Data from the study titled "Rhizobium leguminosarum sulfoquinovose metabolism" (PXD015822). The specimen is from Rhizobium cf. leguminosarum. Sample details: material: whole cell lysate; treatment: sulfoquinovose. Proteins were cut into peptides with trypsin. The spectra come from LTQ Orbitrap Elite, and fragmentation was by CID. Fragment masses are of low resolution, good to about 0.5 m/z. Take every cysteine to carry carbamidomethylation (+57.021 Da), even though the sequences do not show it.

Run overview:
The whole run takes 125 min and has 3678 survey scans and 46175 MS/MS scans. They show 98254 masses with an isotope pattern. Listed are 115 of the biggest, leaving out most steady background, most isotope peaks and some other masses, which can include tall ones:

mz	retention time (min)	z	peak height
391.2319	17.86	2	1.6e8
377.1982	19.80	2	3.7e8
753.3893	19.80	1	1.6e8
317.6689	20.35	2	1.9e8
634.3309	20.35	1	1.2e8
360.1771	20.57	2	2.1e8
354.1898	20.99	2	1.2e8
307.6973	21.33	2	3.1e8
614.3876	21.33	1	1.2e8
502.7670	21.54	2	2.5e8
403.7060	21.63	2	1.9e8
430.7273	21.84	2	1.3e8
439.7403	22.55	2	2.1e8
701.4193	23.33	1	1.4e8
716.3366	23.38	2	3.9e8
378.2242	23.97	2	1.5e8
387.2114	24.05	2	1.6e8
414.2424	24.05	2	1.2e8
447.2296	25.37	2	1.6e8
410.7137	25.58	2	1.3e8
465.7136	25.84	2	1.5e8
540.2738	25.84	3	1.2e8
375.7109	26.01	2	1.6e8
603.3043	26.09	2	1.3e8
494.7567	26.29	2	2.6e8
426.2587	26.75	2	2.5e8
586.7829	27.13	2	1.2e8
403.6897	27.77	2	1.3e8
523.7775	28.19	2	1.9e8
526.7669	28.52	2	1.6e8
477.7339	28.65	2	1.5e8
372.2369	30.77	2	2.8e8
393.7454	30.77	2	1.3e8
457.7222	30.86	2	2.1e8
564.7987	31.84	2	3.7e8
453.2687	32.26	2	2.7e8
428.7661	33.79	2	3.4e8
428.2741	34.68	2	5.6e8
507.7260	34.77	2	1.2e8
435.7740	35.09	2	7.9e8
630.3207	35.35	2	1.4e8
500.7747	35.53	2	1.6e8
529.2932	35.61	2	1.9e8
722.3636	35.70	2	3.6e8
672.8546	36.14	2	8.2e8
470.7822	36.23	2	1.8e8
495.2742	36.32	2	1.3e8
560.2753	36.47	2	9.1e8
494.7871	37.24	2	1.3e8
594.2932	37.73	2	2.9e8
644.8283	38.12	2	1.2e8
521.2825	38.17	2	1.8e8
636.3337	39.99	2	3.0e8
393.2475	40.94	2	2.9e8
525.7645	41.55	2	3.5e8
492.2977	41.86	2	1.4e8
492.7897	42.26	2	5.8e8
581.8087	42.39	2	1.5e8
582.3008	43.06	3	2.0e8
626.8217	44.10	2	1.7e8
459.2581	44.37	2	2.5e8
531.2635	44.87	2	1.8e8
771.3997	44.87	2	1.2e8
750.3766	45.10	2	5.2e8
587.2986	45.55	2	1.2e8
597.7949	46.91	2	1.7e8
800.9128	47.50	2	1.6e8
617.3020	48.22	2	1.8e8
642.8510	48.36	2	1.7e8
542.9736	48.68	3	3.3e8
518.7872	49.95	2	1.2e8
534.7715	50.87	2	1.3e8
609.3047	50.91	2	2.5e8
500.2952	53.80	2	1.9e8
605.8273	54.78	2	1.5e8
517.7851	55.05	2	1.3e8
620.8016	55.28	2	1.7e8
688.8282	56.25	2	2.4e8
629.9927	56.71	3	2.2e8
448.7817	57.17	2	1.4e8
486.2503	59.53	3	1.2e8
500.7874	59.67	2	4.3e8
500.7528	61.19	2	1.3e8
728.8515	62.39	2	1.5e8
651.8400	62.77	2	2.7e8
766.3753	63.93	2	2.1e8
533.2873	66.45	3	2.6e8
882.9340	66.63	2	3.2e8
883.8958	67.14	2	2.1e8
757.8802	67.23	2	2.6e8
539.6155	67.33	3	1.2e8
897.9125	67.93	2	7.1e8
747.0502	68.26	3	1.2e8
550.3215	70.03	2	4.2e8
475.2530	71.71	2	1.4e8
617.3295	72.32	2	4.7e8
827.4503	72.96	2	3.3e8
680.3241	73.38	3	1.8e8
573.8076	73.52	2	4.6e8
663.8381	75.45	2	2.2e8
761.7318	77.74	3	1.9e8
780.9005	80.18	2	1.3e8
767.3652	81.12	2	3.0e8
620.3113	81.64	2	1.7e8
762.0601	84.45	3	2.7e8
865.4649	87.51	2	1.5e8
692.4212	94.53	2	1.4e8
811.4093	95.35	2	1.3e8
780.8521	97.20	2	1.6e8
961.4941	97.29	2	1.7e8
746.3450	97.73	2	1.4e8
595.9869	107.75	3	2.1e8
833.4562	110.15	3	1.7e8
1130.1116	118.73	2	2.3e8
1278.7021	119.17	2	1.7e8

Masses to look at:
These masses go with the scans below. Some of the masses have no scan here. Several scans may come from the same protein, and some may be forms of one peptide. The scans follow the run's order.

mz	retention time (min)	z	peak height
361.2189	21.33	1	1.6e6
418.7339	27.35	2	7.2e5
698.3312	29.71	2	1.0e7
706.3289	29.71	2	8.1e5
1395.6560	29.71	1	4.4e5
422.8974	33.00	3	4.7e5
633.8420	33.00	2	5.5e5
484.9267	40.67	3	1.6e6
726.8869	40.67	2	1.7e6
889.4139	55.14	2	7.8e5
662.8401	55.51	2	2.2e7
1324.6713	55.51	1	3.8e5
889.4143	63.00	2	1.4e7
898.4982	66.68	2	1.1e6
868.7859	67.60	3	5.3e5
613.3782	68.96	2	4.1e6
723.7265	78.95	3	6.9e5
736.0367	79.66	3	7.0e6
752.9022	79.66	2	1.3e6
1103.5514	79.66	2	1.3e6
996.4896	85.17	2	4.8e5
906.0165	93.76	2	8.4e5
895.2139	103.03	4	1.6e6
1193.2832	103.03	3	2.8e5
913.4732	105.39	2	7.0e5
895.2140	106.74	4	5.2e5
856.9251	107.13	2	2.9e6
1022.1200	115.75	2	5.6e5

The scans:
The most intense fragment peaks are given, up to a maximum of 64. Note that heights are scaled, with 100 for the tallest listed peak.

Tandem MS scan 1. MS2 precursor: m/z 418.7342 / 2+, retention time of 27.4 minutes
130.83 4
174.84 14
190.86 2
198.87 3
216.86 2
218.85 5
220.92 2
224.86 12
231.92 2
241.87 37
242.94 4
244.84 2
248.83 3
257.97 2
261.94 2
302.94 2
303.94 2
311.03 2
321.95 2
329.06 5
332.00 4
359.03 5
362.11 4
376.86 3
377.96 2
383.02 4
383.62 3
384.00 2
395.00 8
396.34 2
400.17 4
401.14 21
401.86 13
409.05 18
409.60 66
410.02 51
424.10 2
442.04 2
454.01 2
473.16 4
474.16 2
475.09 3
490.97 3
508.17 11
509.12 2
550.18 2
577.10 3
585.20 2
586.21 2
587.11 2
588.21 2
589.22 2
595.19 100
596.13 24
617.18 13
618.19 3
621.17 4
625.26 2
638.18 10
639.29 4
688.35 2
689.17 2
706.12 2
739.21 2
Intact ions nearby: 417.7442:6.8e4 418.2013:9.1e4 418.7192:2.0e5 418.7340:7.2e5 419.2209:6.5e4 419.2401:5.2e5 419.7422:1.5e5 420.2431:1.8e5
Fragment annotation:
174.84,y1
224.86,b2-NH3
241.87,b2
329.06,b3
362.11,y6 2+
395.00,y3
409.60,parent-H2O 2+
508.17,y4
509.12,y4 isotope
595.19,y5
596.13,y5 isotope
Possible sequences:
#1 LQSLYGR | 65%
#2 LQSIYGR | 30%
The I/L forms fit the peaks equally well.

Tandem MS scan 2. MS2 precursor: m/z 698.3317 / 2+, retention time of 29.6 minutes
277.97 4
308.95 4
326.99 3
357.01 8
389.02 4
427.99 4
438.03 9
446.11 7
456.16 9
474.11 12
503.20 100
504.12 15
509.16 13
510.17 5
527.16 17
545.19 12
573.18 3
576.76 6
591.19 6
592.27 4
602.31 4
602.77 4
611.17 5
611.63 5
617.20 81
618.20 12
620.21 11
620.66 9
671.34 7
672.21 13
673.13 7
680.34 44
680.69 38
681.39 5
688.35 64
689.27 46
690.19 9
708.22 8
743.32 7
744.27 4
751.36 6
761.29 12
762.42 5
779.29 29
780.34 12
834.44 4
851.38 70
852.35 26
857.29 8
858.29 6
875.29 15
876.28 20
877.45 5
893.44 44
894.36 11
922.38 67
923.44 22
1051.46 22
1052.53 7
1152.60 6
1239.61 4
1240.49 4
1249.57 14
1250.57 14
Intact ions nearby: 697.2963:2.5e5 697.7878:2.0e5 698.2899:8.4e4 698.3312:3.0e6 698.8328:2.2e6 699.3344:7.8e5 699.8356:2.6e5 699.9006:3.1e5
Fragment annotation:
277.97,y2
326.99,b4-H2O
446.11,a5
456.16,b5-H2O
474.11,b5
503.20,y4
504.12,y4 isotope
527.16,b6-H2O
545.19,b6
576.76,y10 2+
617.20,y5
618.20,y5 isotope
620.21,y11 2+
671.34,y6-NH3
688.35,y6
708.22,b7
751.36,a8
761.29,b8-H2O
762.42,b8-H2O isotope
779.29,b8
780.34,b8 isotope
851.38,y7
852.35,y7 isotope
875.29,b9-H2O
876.28,b9-NH3
877.45,b9-NH3 isotope
893.44,b9
894.36,b9 isotope
922.38,y8
923.44,y8 isotope
1051.46,y9
1052.53,y9 isotope
1152.60,y10
1239.61,y11
1249.57,b12
Possible sequences:
#1 GVSTEAYANPQMK | 99%

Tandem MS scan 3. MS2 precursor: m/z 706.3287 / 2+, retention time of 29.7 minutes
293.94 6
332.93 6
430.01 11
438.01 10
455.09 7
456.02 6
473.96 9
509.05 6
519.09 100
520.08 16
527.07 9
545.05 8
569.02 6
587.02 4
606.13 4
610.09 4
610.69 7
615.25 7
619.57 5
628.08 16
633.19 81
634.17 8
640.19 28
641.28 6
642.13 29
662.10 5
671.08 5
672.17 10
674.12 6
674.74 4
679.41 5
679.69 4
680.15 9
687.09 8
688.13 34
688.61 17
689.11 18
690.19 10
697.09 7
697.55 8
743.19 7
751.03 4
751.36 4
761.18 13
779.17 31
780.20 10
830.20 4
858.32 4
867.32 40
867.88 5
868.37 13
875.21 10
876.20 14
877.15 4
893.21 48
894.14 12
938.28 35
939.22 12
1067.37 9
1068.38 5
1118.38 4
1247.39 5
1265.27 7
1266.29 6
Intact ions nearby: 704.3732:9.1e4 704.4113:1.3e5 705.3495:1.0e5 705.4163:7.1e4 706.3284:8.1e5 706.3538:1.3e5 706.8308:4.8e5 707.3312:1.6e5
Against scan 2, this peptide measures about 15.99 Da heavier. Shared peaks include scan 2's b5, b6, b8 and b9. Moved by the same mass: scan 2's b12 to 1265.27, y2 to 293.94, y4 to 519.09, y5 to 633.19, y7 to 867.32.
Fragment annotation:
293.94,y2
473.96,b5
519.09,y4
520.08,y4 isotope
527.07,b6-H2O
545.05,b6
628.08,y11 2+
633.19,y5
634.17,y5 isotope
680.15,a7
687.09,y6-NH3
761.18,b8-H2O
779.17,b8
780.20,b8 isotope
867.32,y7
875.21,b9-H2O
876.20,b9-NH3
877.15,b9-NH3 isotope
893.21,b9
894.14,b9 isotope
938.28,y8
939.22,y8 isotope
1067.37,y9
1068.38,y9 isotope
1118.38,b11
1247.39,b12-H2O
1265.27,b12
1266.29,b12 isotope
Possible sequences:
#1 GVSTEAYANPQM(+15.99)K | 99%

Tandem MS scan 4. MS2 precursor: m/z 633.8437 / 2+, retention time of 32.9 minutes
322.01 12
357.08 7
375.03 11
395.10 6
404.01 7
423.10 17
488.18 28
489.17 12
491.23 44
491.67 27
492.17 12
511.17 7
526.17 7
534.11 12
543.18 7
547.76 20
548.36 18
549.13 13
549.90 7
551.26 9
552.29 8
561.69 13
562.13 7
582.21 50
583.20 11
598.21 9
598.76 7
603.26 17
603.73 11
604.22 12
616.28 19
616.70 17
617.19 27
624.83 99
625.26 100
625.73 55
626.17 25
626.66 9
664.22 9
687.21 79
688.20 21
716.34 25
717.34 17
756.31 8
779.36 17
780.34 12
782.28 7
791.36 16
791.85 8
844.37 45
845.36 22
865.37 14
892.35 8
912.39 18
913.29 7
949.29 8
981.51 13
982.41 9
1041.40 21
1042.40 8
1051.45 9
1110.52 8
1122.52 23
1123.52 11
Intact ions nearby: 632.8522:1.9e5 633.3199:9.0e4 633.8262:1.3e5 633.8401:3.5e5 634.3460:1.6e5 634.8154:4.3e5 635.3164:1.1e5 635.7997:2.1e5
Fragment annotation:
357.08,y3-H2O
375.03,y3
395.10,a4
423.10,b4
488.18,y4
489.17,y4 isotope
491.23,y8 2+
534.11,b5-NH3
547.76,y9 2+
551.26,b5
598.76,y10 2+
603.26,y5
625.26,parent-H2O 2+
664.22,b6
716.34,y6
779.36,b7
844.37,y7
845.36,y7 isotope
892.35,b8
981.51,y8
982.41,y8 isotope
Possible sequences:
#1 ATLHQLDIAER | 99%

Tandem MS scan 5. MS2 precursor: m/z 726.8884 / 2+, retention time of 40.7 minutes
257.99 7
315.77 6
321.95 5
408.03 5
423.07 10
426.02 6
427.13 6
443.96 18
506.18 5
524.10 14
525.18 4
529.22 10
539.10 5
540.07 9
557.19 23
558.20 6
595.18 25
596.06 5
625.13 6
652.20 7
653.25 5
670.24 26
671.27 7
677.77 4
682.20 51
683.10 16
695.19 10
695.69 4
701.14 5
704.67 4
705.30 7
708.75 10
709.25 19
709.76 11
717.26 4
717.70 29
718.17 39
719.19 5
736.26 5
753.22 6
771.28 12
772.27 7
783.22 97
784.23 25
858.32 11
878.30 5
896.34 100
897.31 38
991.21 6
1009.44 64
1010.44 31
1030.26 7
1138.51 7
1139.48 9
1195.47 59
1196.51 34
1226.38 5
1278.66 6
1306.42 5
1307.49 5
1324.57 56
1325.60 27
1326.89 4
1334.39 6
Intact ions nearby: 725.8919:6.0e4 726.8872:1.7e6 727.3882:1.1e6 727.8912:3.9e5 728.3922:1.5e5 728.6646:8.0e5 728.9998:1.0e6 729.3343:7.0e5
Fragment annotation:
257.99,b2
321.95,y2
423.07,y3
426.02,b4-H2O
443.96,b4
506.18,y4-H2O
524.10,y4
525.18,y4 isotope
529.22,a5
539.10,b5-H2O
540.07,b5-NH3
557.19,b5
558.20,b5 isotope
595.18,y5
596.06,y5 isotope
652.20,b6-H2O
670.24,b6
671.27,b6 isotope
682.20,y6
683.10,y6 isotope
718.17,parent-H2O 2+
753.22,b7-H2O
771.28,b7
772.27,b7 isotope
783.22,y7
784.23,y7 isotope
858.32,b8
878.30,y8-H2O
896.34,y8
897.31,y8 isotope
1009.44,y9
1010.44,y9 isotope
1030.26,b10
1138.51,y10
1195.47,y11
1196.51,y11 isotope
1278.66,b12
1324.57,y12
1325.60,y12 isotope
Possible sequences:
#1 KEGEILTSATTFR | 99%

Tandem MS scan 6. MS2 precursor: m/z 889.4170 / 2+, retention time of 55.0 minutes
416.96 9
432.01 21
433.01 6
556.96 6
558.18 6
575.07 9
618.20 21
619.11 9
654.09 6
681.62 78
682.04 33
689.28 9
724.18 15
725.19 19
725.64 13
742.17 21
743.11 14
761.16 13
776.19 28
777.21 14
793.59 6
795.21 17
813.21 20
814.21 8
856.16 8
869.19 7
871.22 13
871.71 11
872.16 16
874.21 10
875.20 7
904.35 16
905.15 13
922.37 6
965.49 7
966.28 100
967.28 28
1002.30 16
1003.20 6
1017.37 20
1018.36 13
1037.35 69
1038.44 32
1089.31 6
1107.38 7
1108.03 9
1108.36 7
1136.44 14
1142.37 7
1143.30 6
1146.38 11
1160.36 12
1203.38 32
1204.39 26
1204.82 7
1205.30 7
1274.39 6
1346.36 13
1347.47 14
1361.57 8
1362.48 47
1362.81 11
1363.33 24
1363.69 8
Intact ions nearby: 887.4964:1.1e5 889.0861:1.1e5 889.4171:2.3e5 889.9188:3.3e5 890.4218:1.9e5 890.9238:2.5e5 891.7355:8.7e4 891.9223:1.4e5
Fragment annotation:
416.96,b4
432.01,y4
433.01,y4 isotope
556.96,b6-H2O
575.07,b6
618.20,y5
619.11,y5 isotope
681.62,y13 2+
689.28,y6
761.16,b8
776.19,y7
777.21,y7 isotope
856.16,b9-H2O
874.21,b9
904.35,y8
1002.30,b10
1003.20,b10 isotope
1017.37,y9
1018.36,y9 isotope
1089.31,b11
1142.37,b12-H2O
1146.38,y10
1160.36,b12
1203.38,y11
1204.39,y11 isotope
1274.39,y12
1346.36,b13
1361.57,y13
Possible sequences:
#1 SAEESAGEIQSAWDGIK | 99%

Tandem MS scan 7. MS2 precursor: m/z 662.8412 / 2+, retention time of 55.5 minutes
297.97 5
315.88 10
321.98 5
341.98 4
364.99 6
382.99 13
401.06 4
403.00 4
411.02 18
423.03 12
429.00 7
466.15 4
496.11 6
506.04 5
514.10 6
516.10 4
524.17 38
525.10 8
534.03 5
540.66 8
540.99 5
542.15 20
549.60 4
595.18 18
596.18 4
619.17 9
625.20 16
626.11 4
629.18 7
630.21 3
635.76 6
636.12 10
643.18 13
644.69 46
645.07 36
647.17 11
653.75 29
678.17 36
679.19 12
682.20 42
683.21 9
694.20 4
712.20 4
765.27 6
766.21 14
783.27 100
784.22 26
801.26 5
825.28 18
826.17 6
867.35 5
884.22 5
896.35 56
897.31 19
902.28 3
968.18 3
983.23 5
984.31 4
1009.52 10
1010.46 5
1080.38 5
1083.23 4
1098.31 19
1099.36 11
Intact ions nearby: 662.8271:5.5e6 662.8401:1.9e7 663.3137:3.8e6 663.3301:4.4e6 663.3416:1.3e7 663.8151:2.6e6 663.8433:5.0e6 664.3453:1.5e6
Relative to scan 5, the neutral mass is about 128.09 Da lighter. Shared peaks include scan 5's y2, y3, y4, y5, y6, y7, y8 and y9. Shifted by that mass: scan 5's b4 to 315.88 (b3 here), b5 to 429.00 (b4 here), b6 to 542.15 (b5 here), b7 to 643.18 (b6 here), b10 to 902.28 (b9 here).
Fragment annotation:
297.97,b3-H2O
315.88,b3
321.98,y2
401.06,a4
411.02,b4-H2O
423.03,y3
429.00,b4
514.10,a5
524.17,y4
542.15,b5
595.18,y5
596.18,y5 isotope
625.20,b6-H2O
626.11,b6-H2O isotope
643.18,b6
653.75,parent-H2O 2+
682.20,y6
683.21,y6 isotope
712.20,b7-H2O
765.27,y7-H2O
766.21,y7-NH3
783.27,y7
784.22,y7 isotope
801.26,b8
884.22,b9-H2O
896.35,y8
897.31,y8 isotope
902.28,b9
1009.52,y9
1010.46,y9 isotope
Possible sequences:
#1 EGEILTSATTFR | 99%

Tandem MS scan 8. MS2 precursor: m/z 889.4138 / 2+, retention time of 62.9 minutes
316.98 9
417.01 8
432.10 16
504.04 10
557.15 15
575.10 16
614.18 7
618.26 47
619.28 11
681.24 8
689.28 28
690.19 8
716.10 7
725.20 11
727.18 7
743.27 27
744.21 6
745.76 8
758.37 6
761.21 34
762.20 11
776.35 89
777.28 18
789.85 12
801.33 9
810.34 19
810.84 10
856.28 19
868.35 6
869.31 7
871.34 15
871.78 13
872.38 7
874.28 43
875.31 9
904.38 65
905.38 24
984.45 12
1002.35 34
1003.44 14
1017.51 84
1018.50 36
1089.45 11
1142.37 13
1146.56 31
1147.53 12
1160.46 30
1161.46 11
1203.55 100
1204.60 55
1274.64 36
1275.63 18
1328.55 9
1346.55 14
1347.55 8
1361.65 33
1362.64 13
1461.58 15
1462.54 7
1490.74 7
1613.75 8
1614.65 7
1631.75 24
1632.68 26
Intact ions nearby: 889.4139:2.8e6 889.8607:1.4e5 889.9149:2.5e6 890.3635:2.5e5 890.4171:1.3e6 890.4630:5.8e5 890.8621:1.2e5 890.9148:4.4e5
Same precursor as scan 6, but 8 min later. Shared peaks include that scan's y7, y8, y9, y10, y11, y12, y13 and y13 2+.
Fragment annotation:
417.01,b4
432.10,y4
504.04,b5
557.15,b6-H2O
575.10,b6
614.18,b7-H2O
618.26,y5
619.28,y5 isotope
681.24,y13 2+
689.28,y6
690.19,y6 isotope
743.27,b8-H2O
744.21,b8-H2O isotope
745.76,y14 2+
758.37,y7-H2O
761.21,b8
762.20,b8 isotope
776.35,y7
777.28,y7 isotope
801.33,y15-H2O 2+
810.34,y15 2+
856.28,b9-H2O
874.28,b9
875.31,b9 isotope
904.38,y8
905.38,y8 isotope
984.45,b10-H2O
1002.35,b10
1003.44,b10 isotope
1017.51,y9
1018.50,y9 isotope
1089.45,b11
1142.37,b12-H2O
1146.56,y10
1147.53,y10 isotope
1160.46,b12
1161.46,b12 isotope
1203.55,y11
1204.60,y11 isotope
1274.64,y12
1275.63,y12 isotope
1328.55,b13-H2O
1346.55,b13
1347.55,b13 isotope
1361.65,y13
1362.64,y13 isotope
1461.58,b14
1462.54,b14 isotope
1490.74,y14
1613.75,b16-H2O
1631.75,b16
1632.68,b16 isotope
Possible sequences:
#1 SAEESAGEIQSAWDGIK | 99%

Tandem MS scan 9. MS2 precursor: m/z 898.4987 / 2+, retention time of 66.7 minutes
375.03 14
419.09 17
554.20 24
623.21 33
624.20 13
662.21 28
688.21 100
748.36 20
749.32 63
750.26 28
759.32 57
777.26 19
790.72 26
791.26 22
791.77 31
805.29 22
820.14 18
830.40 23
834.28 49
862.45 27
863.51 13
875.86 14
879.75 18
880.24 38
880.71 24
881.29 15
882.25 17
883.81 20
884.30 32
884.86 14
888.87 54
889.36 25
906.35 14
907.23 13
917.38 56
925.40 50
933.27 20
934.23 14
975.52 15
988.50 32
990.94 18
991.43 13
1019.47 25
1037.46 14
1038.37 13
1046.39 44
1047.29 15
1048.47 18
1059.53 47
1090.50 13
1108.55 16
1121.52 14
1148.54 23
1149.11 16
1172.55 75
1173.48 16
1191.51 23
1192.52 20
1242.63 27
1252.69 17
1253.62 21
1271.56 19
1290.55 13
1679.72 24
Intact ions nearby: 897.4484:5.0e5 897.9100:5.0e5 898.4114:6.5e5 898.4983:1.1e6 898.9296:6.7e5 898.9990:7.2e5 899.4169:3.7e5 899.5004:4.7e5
Fragment annotation:
688.21,y6
759.32,y7
830.40,y8
889.36,parent-H2O 2+
917.38,y9
988.50,y10
1019.47,b12-H2O
1037.46,b12
1059.53,y11
1090.50,b13-H2O
1108.55,b13
1172.55,y12
1173.48,y12 isotope
1253.62,y13-H2O
1271.56,y13
Possible sequences:
#1 ISAGPVVIAASAAPETVSR | 90%

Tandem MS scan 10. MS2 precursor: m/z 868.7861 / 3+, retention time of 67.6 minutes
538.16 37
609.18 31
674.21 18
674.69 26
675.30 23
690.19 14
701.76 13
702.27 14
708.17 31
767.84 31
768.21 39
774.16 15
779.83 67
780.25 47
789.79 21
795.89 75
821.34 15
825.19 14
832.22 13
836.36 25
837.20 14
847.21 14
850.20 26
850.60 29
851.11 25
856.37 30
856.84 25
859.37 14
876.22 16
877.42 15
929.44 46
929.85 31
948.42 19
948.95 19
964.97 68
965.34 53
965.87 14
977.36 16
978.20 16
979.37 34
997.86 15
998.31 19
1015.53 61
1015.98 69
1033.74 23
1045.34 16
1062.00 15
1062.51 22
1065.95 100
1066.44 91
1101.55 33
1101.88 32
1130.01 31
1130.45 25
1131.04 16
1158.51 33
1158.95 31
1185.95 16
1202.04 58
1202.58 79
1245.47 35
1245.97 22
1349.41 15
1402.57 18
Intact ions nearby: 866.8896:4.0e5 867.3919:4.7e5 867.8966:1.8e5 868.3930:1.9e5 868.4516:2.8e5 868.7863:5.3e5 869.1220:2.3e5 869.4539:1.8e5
Fragment annotation:
538.16,y5
609.18,y6
675.30,b8
702.27,y15 2+
708.17,y7
779.83,y16 2+
821.34,y8
836.36,y17 2+
856.37,b19 2+
929.44,y19 2+
948.42,b21 2+
964.97,y20 2+
979.37,y10
998.31,b22 2+
1015.98,y21 2+
1033.74,b23 2+
1045.34,b12
1062.51,b24 2+
1065.95,y22 2+
1101.55,y23 2+
1130.01,y24 2+
1158.51,y25 2+
1202.58,y26 2+
1245.47,y27 2+
1402.57,y15
Possible sequences:
#1 ISSGGATTADAIRPVGGLSAIVAGSCSK picked at isotope +1 | 99%

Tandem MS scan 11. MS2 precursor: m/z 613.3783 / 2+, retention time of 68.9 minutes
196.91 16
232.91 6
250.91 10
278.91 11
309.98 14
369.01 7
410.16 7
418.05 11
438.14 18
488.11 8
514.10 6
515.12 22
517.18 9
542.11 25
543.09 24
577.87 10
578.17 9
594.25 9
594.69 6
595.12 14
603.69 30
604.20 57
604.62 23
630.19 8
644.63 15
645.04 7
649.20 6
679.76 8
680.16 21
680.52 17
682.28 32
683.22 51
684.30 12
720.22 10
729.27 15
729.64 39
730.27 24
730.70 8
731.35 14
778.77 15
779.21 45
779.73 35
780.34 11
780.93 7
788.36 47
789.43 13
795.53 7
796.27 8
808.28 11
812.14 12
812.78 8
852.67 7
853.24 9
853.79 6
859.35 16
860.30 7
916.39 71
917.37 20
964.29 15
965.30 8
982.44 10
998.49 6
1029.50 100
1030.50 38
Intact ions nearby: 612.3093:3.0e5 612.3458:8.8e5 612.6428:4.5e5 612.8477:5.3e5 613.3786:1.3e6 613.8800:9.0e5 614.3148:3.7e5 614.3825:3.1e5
Fragment annotation:
196.91,b2
309.98,b3
410.16,a5
418.05,y4
438.14,b5
515.12,y11 2+
517.18,y5
578.17,b7-H2O
604.20,parent-H2O 2+
630.19,y6
731.35,y7
788.36,y8
789.43,y8 isotope
808.28,b9
859.35,y9
860.30,y9 isotope
916.39,y10
917.37,y10 isotope
1029.50,y11
1030.50,y11 isotope
Possible sequences:
#1 PVLGAGTLVSIAK | 99%

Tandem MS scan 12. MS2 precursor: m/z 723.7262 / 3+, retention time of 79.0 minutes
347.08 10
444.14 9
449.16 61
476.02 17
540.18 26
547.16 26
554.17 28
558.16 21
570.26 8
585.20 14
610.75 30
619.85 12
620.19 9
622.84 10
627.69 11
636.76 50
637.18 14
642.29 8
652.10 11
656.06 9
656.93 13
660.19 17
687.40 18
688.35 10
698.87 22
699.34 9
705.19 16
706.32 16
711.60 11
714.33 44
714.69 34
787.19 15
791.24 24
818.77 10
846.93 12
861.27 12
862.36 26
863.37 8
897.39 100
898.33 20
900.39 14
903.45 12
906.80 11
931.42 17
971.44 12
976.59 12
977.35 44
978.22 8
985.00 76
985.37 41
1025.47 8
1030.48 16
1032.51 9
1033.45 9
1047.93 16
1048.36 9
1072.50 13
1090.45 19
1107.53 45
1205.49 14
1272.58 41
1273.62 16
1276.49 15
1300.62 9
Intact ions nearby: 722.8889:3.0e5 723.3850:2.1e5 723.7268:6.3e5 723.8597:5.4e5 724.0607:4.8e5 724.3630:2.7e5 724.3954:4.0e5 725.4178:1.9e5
Fragment annotation:
444.14,y4
449.16,y8 2+ or a4
570.26,y11 2+
619.85,y12 2+
636.76,b12 2+
687.40,y6
688.35,y6 isotope
818.77,y15 2+
846.93,y16 2+
897.39,y8
898.33,y8 isotope
903.45,y17 2+ or a8
906.80,b17 2+
931.42,b8
985.00,y18 2+
1025.47,y9
1030.48,b9
1272.58,b12
1273.62,b12 isotope
Possible sequences:
#1 TVYLGHLFVGGQPLNESPLK | 99%

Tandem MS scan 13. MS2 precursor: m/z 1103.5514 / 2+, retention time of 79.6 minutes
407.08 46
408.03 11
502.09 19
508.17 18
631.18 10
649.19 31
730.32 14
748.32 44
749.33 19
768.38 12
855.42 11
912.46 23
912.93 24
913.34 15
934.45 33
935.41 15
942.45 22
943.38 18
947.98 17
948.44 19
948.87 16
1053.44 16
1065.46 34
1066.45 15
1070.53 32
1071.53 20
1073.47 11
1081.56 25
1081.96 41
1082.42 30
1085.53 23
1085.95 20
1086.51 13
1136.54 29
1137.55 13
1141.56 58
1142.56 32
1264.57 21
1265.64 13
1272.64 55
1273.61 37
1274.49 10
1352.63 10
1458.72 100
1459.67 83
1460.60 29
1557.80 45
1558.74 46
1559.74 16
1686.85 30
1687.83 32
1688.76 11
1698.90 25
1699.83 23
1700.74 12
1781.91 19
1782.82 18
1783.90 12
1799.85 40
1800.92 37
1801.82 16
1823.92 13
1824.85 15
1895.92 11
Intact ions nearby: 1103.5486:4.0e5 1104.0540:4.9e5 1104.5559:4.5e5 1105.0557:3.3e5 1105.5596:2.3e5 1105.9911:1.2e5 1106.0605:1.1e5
Fragment annotation:
407.08,y3
408.03,y3 isotope
508.17,y4
631.18,b6-H2O
649.19,b6
730.32,b7-H2O
748.32,b7
749.33,b7 isotope
768.38,y6
855.42,y7
912.93,y15 2+
934.45,b8
935.41,b8 isotope
942.45,y8
947.98,y16 2+
1053.44,y9-NH3 or y18 2+
1065.46,b9
1066.45,b9 isotope
1070.53,y9
1071.53,y9 isotope
1136.54,b10
1137.55,b10 isotope
1141.56,y10
1142.56,y10 isotope
1264.57,b11
1265.64,b11 isotope
1272.64,y11
1273.61,y11 isotope
1458.72,y12
1459.67,y12 isotope
1557.80,y13
1558.74,y13 isotope
1686.85,y14
1687.83,y14 isotope
1698.90,b15
1699.83,b15 isotope
1781.91,b16-H2O
1799.85,b16
1800.92,b16 isotope
1823.92,y15
1824.85,y15 isotope
Possible sequences:
#1 TPIAHEVWMAQSSFLTPYK | 99%

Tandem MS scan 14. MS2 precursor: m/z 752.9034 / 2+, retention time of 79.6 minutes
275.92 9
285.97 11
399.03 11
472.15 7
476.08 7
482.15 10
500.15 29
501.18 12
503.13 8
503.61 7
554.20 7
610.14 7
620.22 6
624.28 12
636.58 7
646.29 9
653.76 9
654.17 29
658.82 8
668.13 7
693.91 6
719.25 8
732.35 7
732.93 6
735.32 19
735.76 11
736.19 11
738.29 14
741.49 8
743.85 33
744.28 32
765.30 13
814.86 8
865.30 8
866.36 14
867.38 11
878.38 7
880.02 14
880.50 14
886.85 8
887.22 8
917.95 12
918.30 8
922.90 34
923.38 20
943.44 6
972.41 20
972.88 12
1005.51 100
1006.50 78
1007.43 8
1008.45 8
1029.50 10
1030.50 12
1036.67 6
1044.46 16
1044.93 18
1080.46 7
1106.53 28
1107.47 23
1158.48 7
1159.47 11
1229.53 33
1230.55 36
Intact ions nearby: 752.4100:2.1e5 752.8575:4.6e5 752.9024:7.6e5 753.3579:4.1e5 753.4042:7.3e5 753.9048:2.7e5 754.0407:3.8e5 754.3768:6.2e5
Fragment annotation:
285.97,b3
399.03,b4
472.15,a5
482.15,b5-H2O
500.15,b5
501.18,b5 isotope
503.13,y9 2+
554.20,y10 2+
654.17,b7
738.29,y6
743.85,parent-H2O 2+
878.38,b9-H2O
1005.51,y9
1006.50,y9 isotope
1106.53,y10
1107.47,y10 isotope
1229.53,b12
Possible sequences:
#1 DVALTPGIEAYVTR | 99%

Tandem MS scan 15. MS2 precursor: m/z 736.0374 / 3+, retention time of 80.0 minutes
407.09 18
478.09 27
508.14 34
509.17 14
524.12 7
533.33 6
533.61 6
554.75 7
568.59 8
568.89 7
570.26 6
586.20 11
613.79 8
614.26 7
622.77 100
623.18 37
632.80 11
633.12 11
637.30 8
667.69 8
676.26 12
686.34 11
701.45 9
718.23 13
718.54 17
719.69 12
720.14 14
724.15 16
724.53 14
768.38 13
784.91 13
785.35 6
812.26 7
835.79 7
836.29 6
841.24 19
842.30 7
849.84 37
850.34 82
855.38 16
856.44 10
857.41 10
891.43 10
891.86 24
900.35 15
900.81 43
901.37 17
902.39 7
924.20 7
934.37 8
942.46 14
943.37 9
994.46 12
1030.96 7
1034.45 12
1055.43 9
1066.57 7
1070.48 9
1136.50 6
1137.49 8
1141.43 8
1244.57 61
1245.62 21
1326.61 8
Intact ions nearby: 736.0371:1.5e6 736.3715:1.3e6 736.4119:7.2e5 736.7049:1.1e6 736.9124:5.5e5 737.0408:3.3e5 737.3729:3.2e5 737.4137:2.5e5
The same neutral mass as scan 13, in a different charge state and at about the same time. The peaks in common include that scan's b10, y3, y4, y6, y7, y8, y9 and y10.
Fragment annotation:
407.09,y3
508.14,y4
509.17,y4 isotope
533.33,b9 2+
568.59,b10 2+
632.80,b11 2+
637.30,y11 2+
676.26,b12 2+
768.38,y6
850.34,b15 2+
855.38,y7
856.44,y7 isotope
891.43,b16-H2O 2+
900.81,b16 2+
934.37,b8
942.46,y8
943.37,y8 isotope
1030.96,b18 2+
1070.48,y9
1136.50,b10
1141.43,y10
Possible sequences:
#1 TPIAHEVWMAQSSFLTPYK | 99%

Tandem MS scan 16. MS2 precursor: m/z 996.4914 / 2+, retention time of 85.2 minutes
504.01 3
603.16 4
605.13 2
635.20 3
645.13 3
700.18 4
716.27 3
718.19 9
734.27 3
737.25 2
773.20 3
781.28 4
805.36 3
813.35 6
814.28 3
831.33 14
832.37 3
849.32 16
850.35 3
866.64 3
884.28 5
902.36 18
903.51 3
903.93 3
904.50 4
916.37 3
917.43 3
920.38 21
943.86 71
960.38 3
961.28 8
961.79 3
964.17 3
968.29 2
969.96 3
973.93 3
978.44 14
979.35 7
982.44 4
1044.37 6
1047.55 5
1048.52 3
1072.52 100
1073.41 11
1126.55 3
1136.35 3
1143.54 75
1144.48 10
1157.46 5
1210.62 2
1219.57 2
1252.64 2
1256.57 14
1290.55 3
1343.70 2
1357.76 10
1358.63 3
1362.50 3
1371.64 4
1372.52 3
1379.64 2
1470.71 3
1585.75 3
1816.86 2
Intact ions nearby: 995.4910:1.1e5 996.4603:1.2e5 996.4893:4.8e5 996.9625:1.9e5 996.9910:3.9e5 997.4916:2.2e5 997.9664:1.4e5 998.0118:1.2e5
Fragment annotation:
635.20,b6
718.19,b7-H2O
831.33,b8-H2O
849.32,b8
850.35,b8 isotope
902.36,b9-H2O
904.50,y8
920.38,b9
1072.52,y10
1073.41,y10 isotope
1126.55,y11-NH3
1143.54,y11
1144.48,y11 isotope
1219.57,b12
1256.57,y12
1290.55,b13
1357.76,y13
1358.63,y13 isotope
1470.71,y14
1585.75,y15
Possible sequences:
#1 DAGYDLTIAPAMAQDQLAK | 99%

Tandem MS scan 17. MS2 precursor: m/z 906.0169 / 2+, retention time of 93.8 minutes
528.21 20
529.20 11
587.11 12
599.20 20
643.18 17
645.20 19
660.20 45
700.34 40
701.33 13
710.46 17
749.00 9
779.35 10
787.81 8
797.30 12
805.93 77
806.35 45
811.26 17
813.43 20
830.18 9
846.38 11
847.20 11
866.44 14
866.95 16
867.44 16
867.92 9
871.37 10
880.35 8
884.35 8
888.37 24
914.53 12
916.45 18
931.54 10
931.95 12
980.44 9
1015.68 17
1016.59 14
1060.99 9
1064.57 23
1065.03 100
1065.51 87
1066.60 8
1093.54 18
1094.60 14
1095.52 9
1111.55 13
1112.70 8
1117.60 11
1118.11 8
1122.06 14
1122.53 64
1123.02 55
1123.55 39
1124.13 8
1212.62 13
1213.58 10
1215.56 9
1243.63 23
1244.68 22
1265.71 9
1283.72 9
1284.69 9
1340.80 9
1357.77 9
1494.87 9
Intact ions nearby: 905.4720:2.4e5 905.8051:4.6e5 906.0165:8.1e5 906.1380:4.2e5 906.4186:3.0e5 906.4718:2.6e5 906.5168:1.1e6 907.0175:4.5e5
Fragment annotation:
528.21,y6
599.20,y7
700.34,y8
701.33,y8 isotope
779.35,b8-NH3
813.43,y9
880.35,b9-NH3
914.53,y10
980.44,b10-H2O
1093.54,b11-H2O
1111.55,b11
1112.70,b11 isotope
1212.62,b12
1213.58,b12 isotope
1243.63,y13
1244.68,y13 isotope
1265.71,b13-H2O
1283.72,b13
1340.80,b14
1494.87,b16
Possible sequences:
#1 NAVGLIDLTTITAGPGAVK | 99%

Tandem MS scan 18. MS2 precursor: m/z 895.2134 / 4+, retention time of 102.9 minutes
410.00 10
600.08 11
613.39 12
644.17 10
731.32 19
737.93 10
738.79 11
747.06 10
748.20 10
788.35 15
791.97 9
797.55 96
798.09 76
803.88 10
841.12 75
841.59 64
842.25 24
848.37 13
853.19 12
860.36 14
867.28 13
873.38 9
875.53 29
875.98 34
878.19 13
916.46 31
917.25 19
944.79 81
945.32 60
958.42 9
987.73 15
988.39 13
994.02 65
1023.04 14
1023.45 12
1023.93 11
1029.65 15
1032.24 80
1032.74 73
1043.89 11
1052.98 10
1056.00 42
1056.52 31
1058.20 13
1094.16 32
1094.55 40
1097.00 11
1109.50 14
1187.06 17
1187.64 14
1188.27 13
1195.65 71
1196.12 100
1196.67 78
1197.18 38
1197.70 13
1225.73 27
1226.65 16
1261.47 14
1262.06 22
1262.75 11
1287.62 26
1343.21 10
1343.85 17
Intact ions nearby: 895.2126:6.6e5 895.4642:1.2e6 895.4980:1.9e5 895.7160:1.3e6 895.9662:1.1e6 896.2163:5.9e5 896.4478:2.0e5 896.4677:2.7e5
Against scan 11, this peptide measures about 2352.08 Da heavier. The peaks in common include scan 11's y7, y8, y10 and y11.
Fragment annotation:
600.08,b6
613.39,y13 2+ or y6-NH3
731.32,y7
788.35,y8
797.55,y24 3+
841.12,y25 3+
875.98,y18 2+
916.46,y10
944.79,y27 3+
987.73,y20 2+
1023.04,y21 2+
1029.65,y11
1032.24,y29 3+
1094.16,y31 3+
1097.00,y22 2+
1196.12,y24 2+
1225.73,y13 or b22 2+
1261.47,y25 2+
1343.21,y26 2+
Possible sequences:
#1 LGQDADFFYMPTFASHPELGKPVLGAGTLVSIAK | 99%

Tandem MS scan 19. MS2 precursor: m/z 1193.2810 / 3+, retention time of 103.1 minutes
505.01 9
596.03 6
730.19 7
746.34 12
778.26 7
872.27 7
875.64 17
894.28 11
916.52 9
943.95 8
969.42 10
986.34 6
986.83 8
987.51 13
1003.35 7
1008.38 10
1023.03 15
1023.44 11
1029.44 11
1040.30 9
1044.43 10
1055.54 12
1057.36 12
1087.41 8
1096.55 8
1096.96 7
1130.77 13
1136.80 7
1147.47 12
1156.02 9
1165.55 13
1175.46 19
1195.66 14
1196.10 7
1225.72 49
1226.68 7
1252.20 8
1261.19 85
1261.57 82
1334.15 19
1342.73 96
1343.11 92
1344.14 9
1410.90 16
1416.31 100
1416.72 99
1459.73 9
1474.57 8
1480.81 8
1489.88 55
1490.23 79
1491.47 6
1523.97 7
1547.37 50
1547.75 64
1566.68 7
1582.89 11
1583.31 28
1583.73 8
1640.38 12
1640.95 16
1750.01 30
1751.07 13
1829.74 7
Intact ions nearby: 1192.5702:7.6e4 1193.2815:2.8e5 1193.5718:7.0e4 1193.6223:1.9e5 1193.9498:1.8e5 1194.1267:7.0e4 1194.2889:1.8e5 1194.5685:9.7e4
Same neutral mass as scan 18, in a different charge state and at about the same time. Recurring here: that scan's y10, y18 2+, y20 2+, y21 2+, y22 2+, y24 2+, y25 2+ and y26 2+.
Fragment annotation:
730.19,b7-NH3
875.64,y18 2+
894.28,b8
916.52,y10
987.51,y20 2+
1023.03,y21 2+
1029.44,y11 or a9
1040.30,b9-NH3
1055.54,y30 3+
1057.36,b9
1096.55,y22 2+
1136.80,y32 3+
1147.47,y23 2+
1195.66,y24 2+
1225.72,y13
1226.68,y13 isotope
1252.20,y25-H2O 2+
1261.19,y25 2+
1342.73,y26 2+
1410.90,y15
1416.31,y27 2+
1474.57,b28 2+
1480.81,y28-H2O 2+
1490.23,y28 2+
1523.97,y16
1547.75,y29 2+
1583.31,y30 2+
1640.38,y31 2+
1750.01,y18
1751.07,y18 isotope
Possible sequences:
#1 LGQDADFFYMPTFASHPELGKPVLGAGTLVSIAK | 99%

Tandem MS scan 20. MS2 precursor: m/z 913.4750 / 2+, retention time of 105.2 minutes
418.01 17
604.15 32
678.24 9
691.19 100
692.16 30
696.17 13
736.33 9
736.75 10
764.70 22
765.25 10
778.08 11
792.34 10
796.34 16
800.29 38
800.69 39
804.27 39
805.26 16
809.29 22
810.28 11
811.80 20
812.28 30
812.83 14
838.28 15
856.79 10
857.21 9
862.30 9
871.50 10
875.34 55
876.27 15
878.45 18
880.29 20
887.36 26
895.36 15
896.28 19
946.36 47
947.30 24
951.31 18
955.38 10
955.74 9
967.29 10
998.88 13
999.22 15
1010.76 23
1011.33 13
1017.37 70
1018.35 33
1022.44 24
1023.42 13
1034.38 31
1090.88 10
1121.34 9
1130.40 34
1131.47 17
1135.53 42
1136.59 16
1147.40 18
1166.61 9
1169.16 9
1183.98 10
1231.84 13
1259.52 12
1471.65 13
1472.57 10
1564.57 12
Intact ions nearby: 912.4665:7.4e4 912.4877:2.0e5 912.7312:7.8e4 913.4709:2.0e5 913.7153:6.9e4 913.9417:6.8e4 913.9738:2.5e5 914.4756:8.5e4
Fragment annotation:
418.01,y4
604.15,y5
678.24,b7-H2O
691.19,y6
692.16,y6 isotope
696.17,b7
736.33,y14 2+
764.70,y15 2+
800.69,y16 2+
804.27,y7
805.26,y7 isotope
809.29,b8
810.28,b8 isotope
856.79,y17 2+
862.30,b9-H2O
875.34,y8
876.27,y8 isotope
880.29,b9
946.36,y9
947.30,y9 isotope
951.31,b10
1017.37,y10
1018.35,y10 isotope
1022.44,b11
1023.42,b11 isotope
1130.40,y11
1131.47,y11 isotope
1135.53,b12
1136.59,b12 isotope
1259.52,y12
1471.65,y14
1472.57,y14 isotope
Possible sequences:
#1 LLAGPDEIAAAISWAGDR | 99%

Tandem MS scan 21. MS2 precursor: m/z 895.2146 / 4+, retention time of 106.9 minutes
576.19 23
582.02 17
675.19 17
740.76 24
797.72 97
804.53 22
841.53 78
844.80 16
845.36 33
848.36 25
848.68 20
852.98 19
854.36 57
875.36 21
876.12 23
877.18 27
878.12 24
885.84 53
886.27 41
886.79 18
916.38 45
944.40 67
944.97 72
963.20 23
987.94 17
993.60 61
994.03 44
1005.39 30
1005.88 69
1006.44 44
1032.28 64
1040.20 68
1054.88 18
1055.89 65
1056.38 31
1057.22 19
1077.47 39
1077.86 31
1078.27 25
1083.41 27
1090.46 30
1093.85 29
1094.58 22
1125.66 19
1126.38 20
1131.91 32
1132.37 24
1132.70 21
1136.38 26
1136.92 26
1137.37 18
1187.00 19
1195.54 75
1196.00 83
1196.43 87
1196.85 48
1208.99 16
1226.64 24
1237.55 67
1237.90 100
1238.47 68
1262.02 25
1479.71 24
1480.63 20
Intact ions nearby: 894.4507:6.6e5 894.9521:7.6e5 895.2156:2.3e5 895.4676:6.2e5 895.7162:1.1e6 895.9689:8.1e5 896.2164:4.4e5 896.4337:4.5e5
Same precursor as scan 18, but 4 min later. Recurring here: scan 18's y10, y24 2+ and y24 3+.
Fragment annotation:
797.72,y24 3+
841.53,y25 3+ or y9-H2O
875.36,y18 2+
916.38,y10
944.40,y19 2+
993.60,y28 3+
1055.89,y30 3+
1083.41,b31 3+
1136.92,y32 3+
1196.00,y24 2+
Possible sequences:
#1 LGQDADFFYMPTFASHPELGKPVLGAGTLVSIAK | 90%

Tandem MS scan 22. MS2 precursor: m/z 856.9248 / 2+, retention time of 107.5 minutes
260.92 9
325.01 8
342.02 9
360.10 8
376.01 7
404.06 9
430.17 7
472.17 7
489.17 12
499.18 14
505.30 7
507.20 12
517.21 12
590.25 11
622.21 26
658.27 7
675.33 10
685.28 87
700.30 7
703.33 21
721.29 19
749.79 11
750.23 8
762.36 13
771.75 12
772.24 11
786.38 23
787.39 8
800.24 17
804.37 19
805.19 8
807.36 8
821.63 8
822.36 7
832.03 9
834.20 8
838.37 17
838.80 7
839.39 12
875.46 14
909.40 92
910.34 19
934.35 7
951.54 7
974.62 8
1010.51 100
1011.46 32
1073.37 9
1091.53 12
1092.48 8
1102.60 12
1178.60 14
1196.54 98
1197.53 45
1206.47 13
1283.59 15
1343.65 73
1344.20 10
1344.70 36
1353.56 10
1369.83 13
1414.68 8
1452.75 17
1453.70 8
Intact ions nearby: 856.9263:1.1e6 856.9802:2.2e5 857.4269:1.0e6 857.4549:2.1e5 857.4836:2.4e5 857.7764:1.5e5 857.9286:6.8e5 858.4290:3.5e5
Fragment annotation:
360.10,y4
489.17,a6 or y5-H2O
499.18,b6-H2O
507.20,y5
517.21,b6
622.21,y6
675.33,a7
685.28,b7-H2O
703.33,b7
721.29,y7
771.75,y15 2+
786.38,b8-H2O
804.37,b8
805.19,b8 isotope
909.40,y9
910.34,y9 isotope
1010.51,y10
1011.46,y10 isotope
1091.53,b11
1092.48,b11 isotope
1178.60,y11-H2O or a12
1196.54,y11
1197.53,y11 isotope
1206.47,b12
1343.65,y12
1353.56,b13
1414.68,y13
1452.75,b14
Possible sequences:
#1 IGAGAFWTGMVDFVGGK | 99%

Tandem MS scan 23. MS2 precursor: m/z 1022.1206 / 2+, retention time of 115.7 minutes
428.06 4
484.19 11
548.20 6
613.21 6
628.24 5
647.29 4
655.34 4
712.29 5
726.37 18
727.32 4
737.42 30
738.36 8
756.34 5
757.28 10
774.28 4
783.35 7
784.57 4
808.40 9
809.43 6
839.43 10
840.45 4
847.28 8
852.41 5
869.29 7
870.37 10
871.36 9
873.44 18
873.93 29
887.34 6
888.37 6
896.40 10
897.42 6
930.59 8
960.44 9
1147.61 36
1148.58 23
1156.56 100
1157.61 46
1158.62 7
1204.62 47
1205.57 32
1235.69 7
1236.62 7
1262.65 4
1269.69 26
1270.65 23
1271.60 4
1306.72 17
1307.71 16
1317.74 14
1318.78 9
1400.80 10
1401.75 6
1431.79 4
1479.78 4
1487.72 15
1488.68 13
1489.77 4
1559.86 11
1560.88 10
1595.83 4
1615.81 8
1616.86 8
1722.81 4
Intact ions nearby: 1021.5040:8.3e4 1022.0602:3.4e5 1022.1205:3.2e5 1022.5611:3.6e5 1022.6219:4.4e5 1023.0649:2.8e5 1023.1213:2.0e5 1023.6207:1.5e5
Fragment annotation:
484.19,y4
613.21,b6
726.37,b7
727.32,b7 isotope
737.42,y7
738.36,y7 isotope
808.40,y8
809.43,y8 isotope
839.43,b8
840.45,b8 isotope
873.93,y17 2+
896.40,b9
897.42,b9 isotope
1147.61,y11
1148.58,y11 isotope
1204.62,y12
1205.57,y12 isotope
1235.69,b12
1236.62,b12 isotope
1306.72,b13
1307.71,b13 isotope
1317.74,y13
1318.78,y13 isotope
1559.86,b16
Possible sequences:
#1 LAIPAFLIGPEIAPGVPVLR | 90%

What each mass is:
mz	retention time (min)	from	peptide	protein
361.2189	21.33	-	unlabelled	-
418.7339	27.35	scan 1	LQSLYGR (I or L uncertain)	3-oxo-tetronate kinase (A0A7Y2R0T5)
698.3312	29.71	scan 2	GVSTEAYANPQMK	Carbohydrate ABC transporter substrate-binding protein (A0A7Y2W5Y8)
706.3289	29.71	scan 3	GVSTEAYANPQM(+15.99)K	Carbohydrate ABC transporter substrate-binding protein (A0A7Y2W5Y8)
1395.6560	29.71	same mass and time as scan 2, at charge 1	GVSTEAYANPQMK	Carbohydrate ABC transporter substrate-binding protein (A0A7Y2W5Y8)
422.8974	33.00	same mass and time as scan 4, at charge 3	ATLHQLDIAER	3-oxo-tetronate kinase (A0A7Y2R0T5)
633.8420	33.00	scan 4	ATLHQLDIAER	3-oxo-tetronate kinase (A0A7Y2R0T5)
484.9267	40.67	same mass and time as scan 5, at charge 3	KEGEILTSATTFR	Carbohydrate ABC transporter substrate-binding protein (A0A7Y2W5Y8)
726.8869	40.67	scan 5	KEGEILTSATTFR	Carbohydrate ABC transporter substrate-binding protein (A0A7Y2W5Y8)
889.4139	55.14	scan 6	SAEESAGEIQSAWDGIK	Carbohydrate ABC transporter substrate-binding protein (A0A7Y2W5Y8)
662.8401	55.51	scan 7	EGEILTSATTFR	Carbohydrate ABC transporter substrate-binding protein (A0A7Y2W5Y8)
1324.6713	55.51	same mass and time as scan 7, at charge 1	EGEILTSATTFR	Carbohydrate ABC transporter substrate-binding protein (A0A7Y2W5Y8)
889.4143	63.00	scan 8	SAEESAGEIQSAWDGIK	Carbohydrate ABC transporter substrate-binding protein (A0A7Y2W5Y8)
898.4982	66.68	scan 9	ISAGPVVIAASAAPETVSR	3-oxo-tetronate kinase (A0A7Y2R0T5)
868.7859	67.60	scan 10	ISSGGATTADAIRPVGGLSAIVAGSCSK picked at isotope +1	a variant or close relative of 3-oxo-tetronate kinase (A0A7Y2R0T5)
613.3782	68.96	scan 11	PVLGAGTLVSIAK	Carbohydrate ABC transporter substrate-binding protein (A0A7Y2W5Y8)
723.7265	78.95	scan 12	TVYLGHLFVGGQPLNESPLK	3-oxo-tetronate kinase (A0A7Y2R0T5)
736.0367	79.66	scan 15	TPIAHEVWMAQSSFLTPYK	Carbohydrate ABC transporter substrate-binding protein (A0A7Y2W5Y8)
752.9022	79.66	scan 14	DVALTPGIEAYVTR	Extracellular solute-binding protein (A0A444HY70)
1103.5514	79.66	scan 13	TPIAHEVWMAQSSFLTPYK	Carbohydrate ABC transporter substrate-binding protein (A0A7Y2W5Y8)
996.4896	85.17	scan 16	DAGYDLTIAPAMAQDQLAK	Extracellular solute-binding protein (A0A444HY70)
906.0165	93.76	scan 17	NAVGLIDLTTITAGPGAVK	3-oxo-tetronate kinase (A0A7Y2R0T5)
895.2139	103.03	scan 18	LGQDADFFYMPTFASHPELGKPVLGAGTLVSIAK	Carbohydrate ABC transporter substrate-binding protein (A0A7Y2W5Y8)
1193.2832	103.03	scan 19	LGQDADFFYMPTFASHPELGKPVLGAGTLVSIAK	Carbohydrate ABC transporter substrate-binding protein (A0A7Y2W5Y8)
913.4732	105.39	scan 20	LLAGPDEIAAAISWAGDR	3-oxo-tetronate kinase (A0A7Y2R0T5)
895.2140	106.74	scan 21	LGQDADFFYMPTFASHPELGKPVLGAGTLVSIAK	Carbohydrate ABC transporter substrate-binding protein (A0A7Y2W5Y8)
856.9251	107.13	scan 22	IGAGAFWTGMVDFVGGK	Carbohydrate ABC transporter substrate-binding protein (A0A7Y2W5Y8)
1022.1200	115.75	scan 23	LAIPAFLIGPEIAPGVPVLR	3-oxo-tetronate kinase (A0A7Y2R0T5)

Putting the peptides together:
- Scans 1, 4, 9, 10, 12, 17, 20 and 23: 8 peptides of 3-oxo-tetronate kinase (HLI17_02350, A0A7Y2R0T5, Rhizobium laguerreae) or of its close relatives.
- Scans 2, 3, 5, 6, 7, 8, 11, 13, 15, 18, 19, 21 and 22: 8 peptides of Carbohydrate ABC transporter substrate-binding protein (HLI17_15930, A0A7Y2W5Y8, Rhizobium laguerreae). These scans cover residues 318-351, 365-409 and 420-453 of its 453 residues.
- Scans 14 and 16: 2 peptides of Extracellular solute-binding protein (EHI47_17540, A0A444HY70, Rhizobium leguminosarum). These scans cover residues 58-76 and 302-315 of its 349 residues.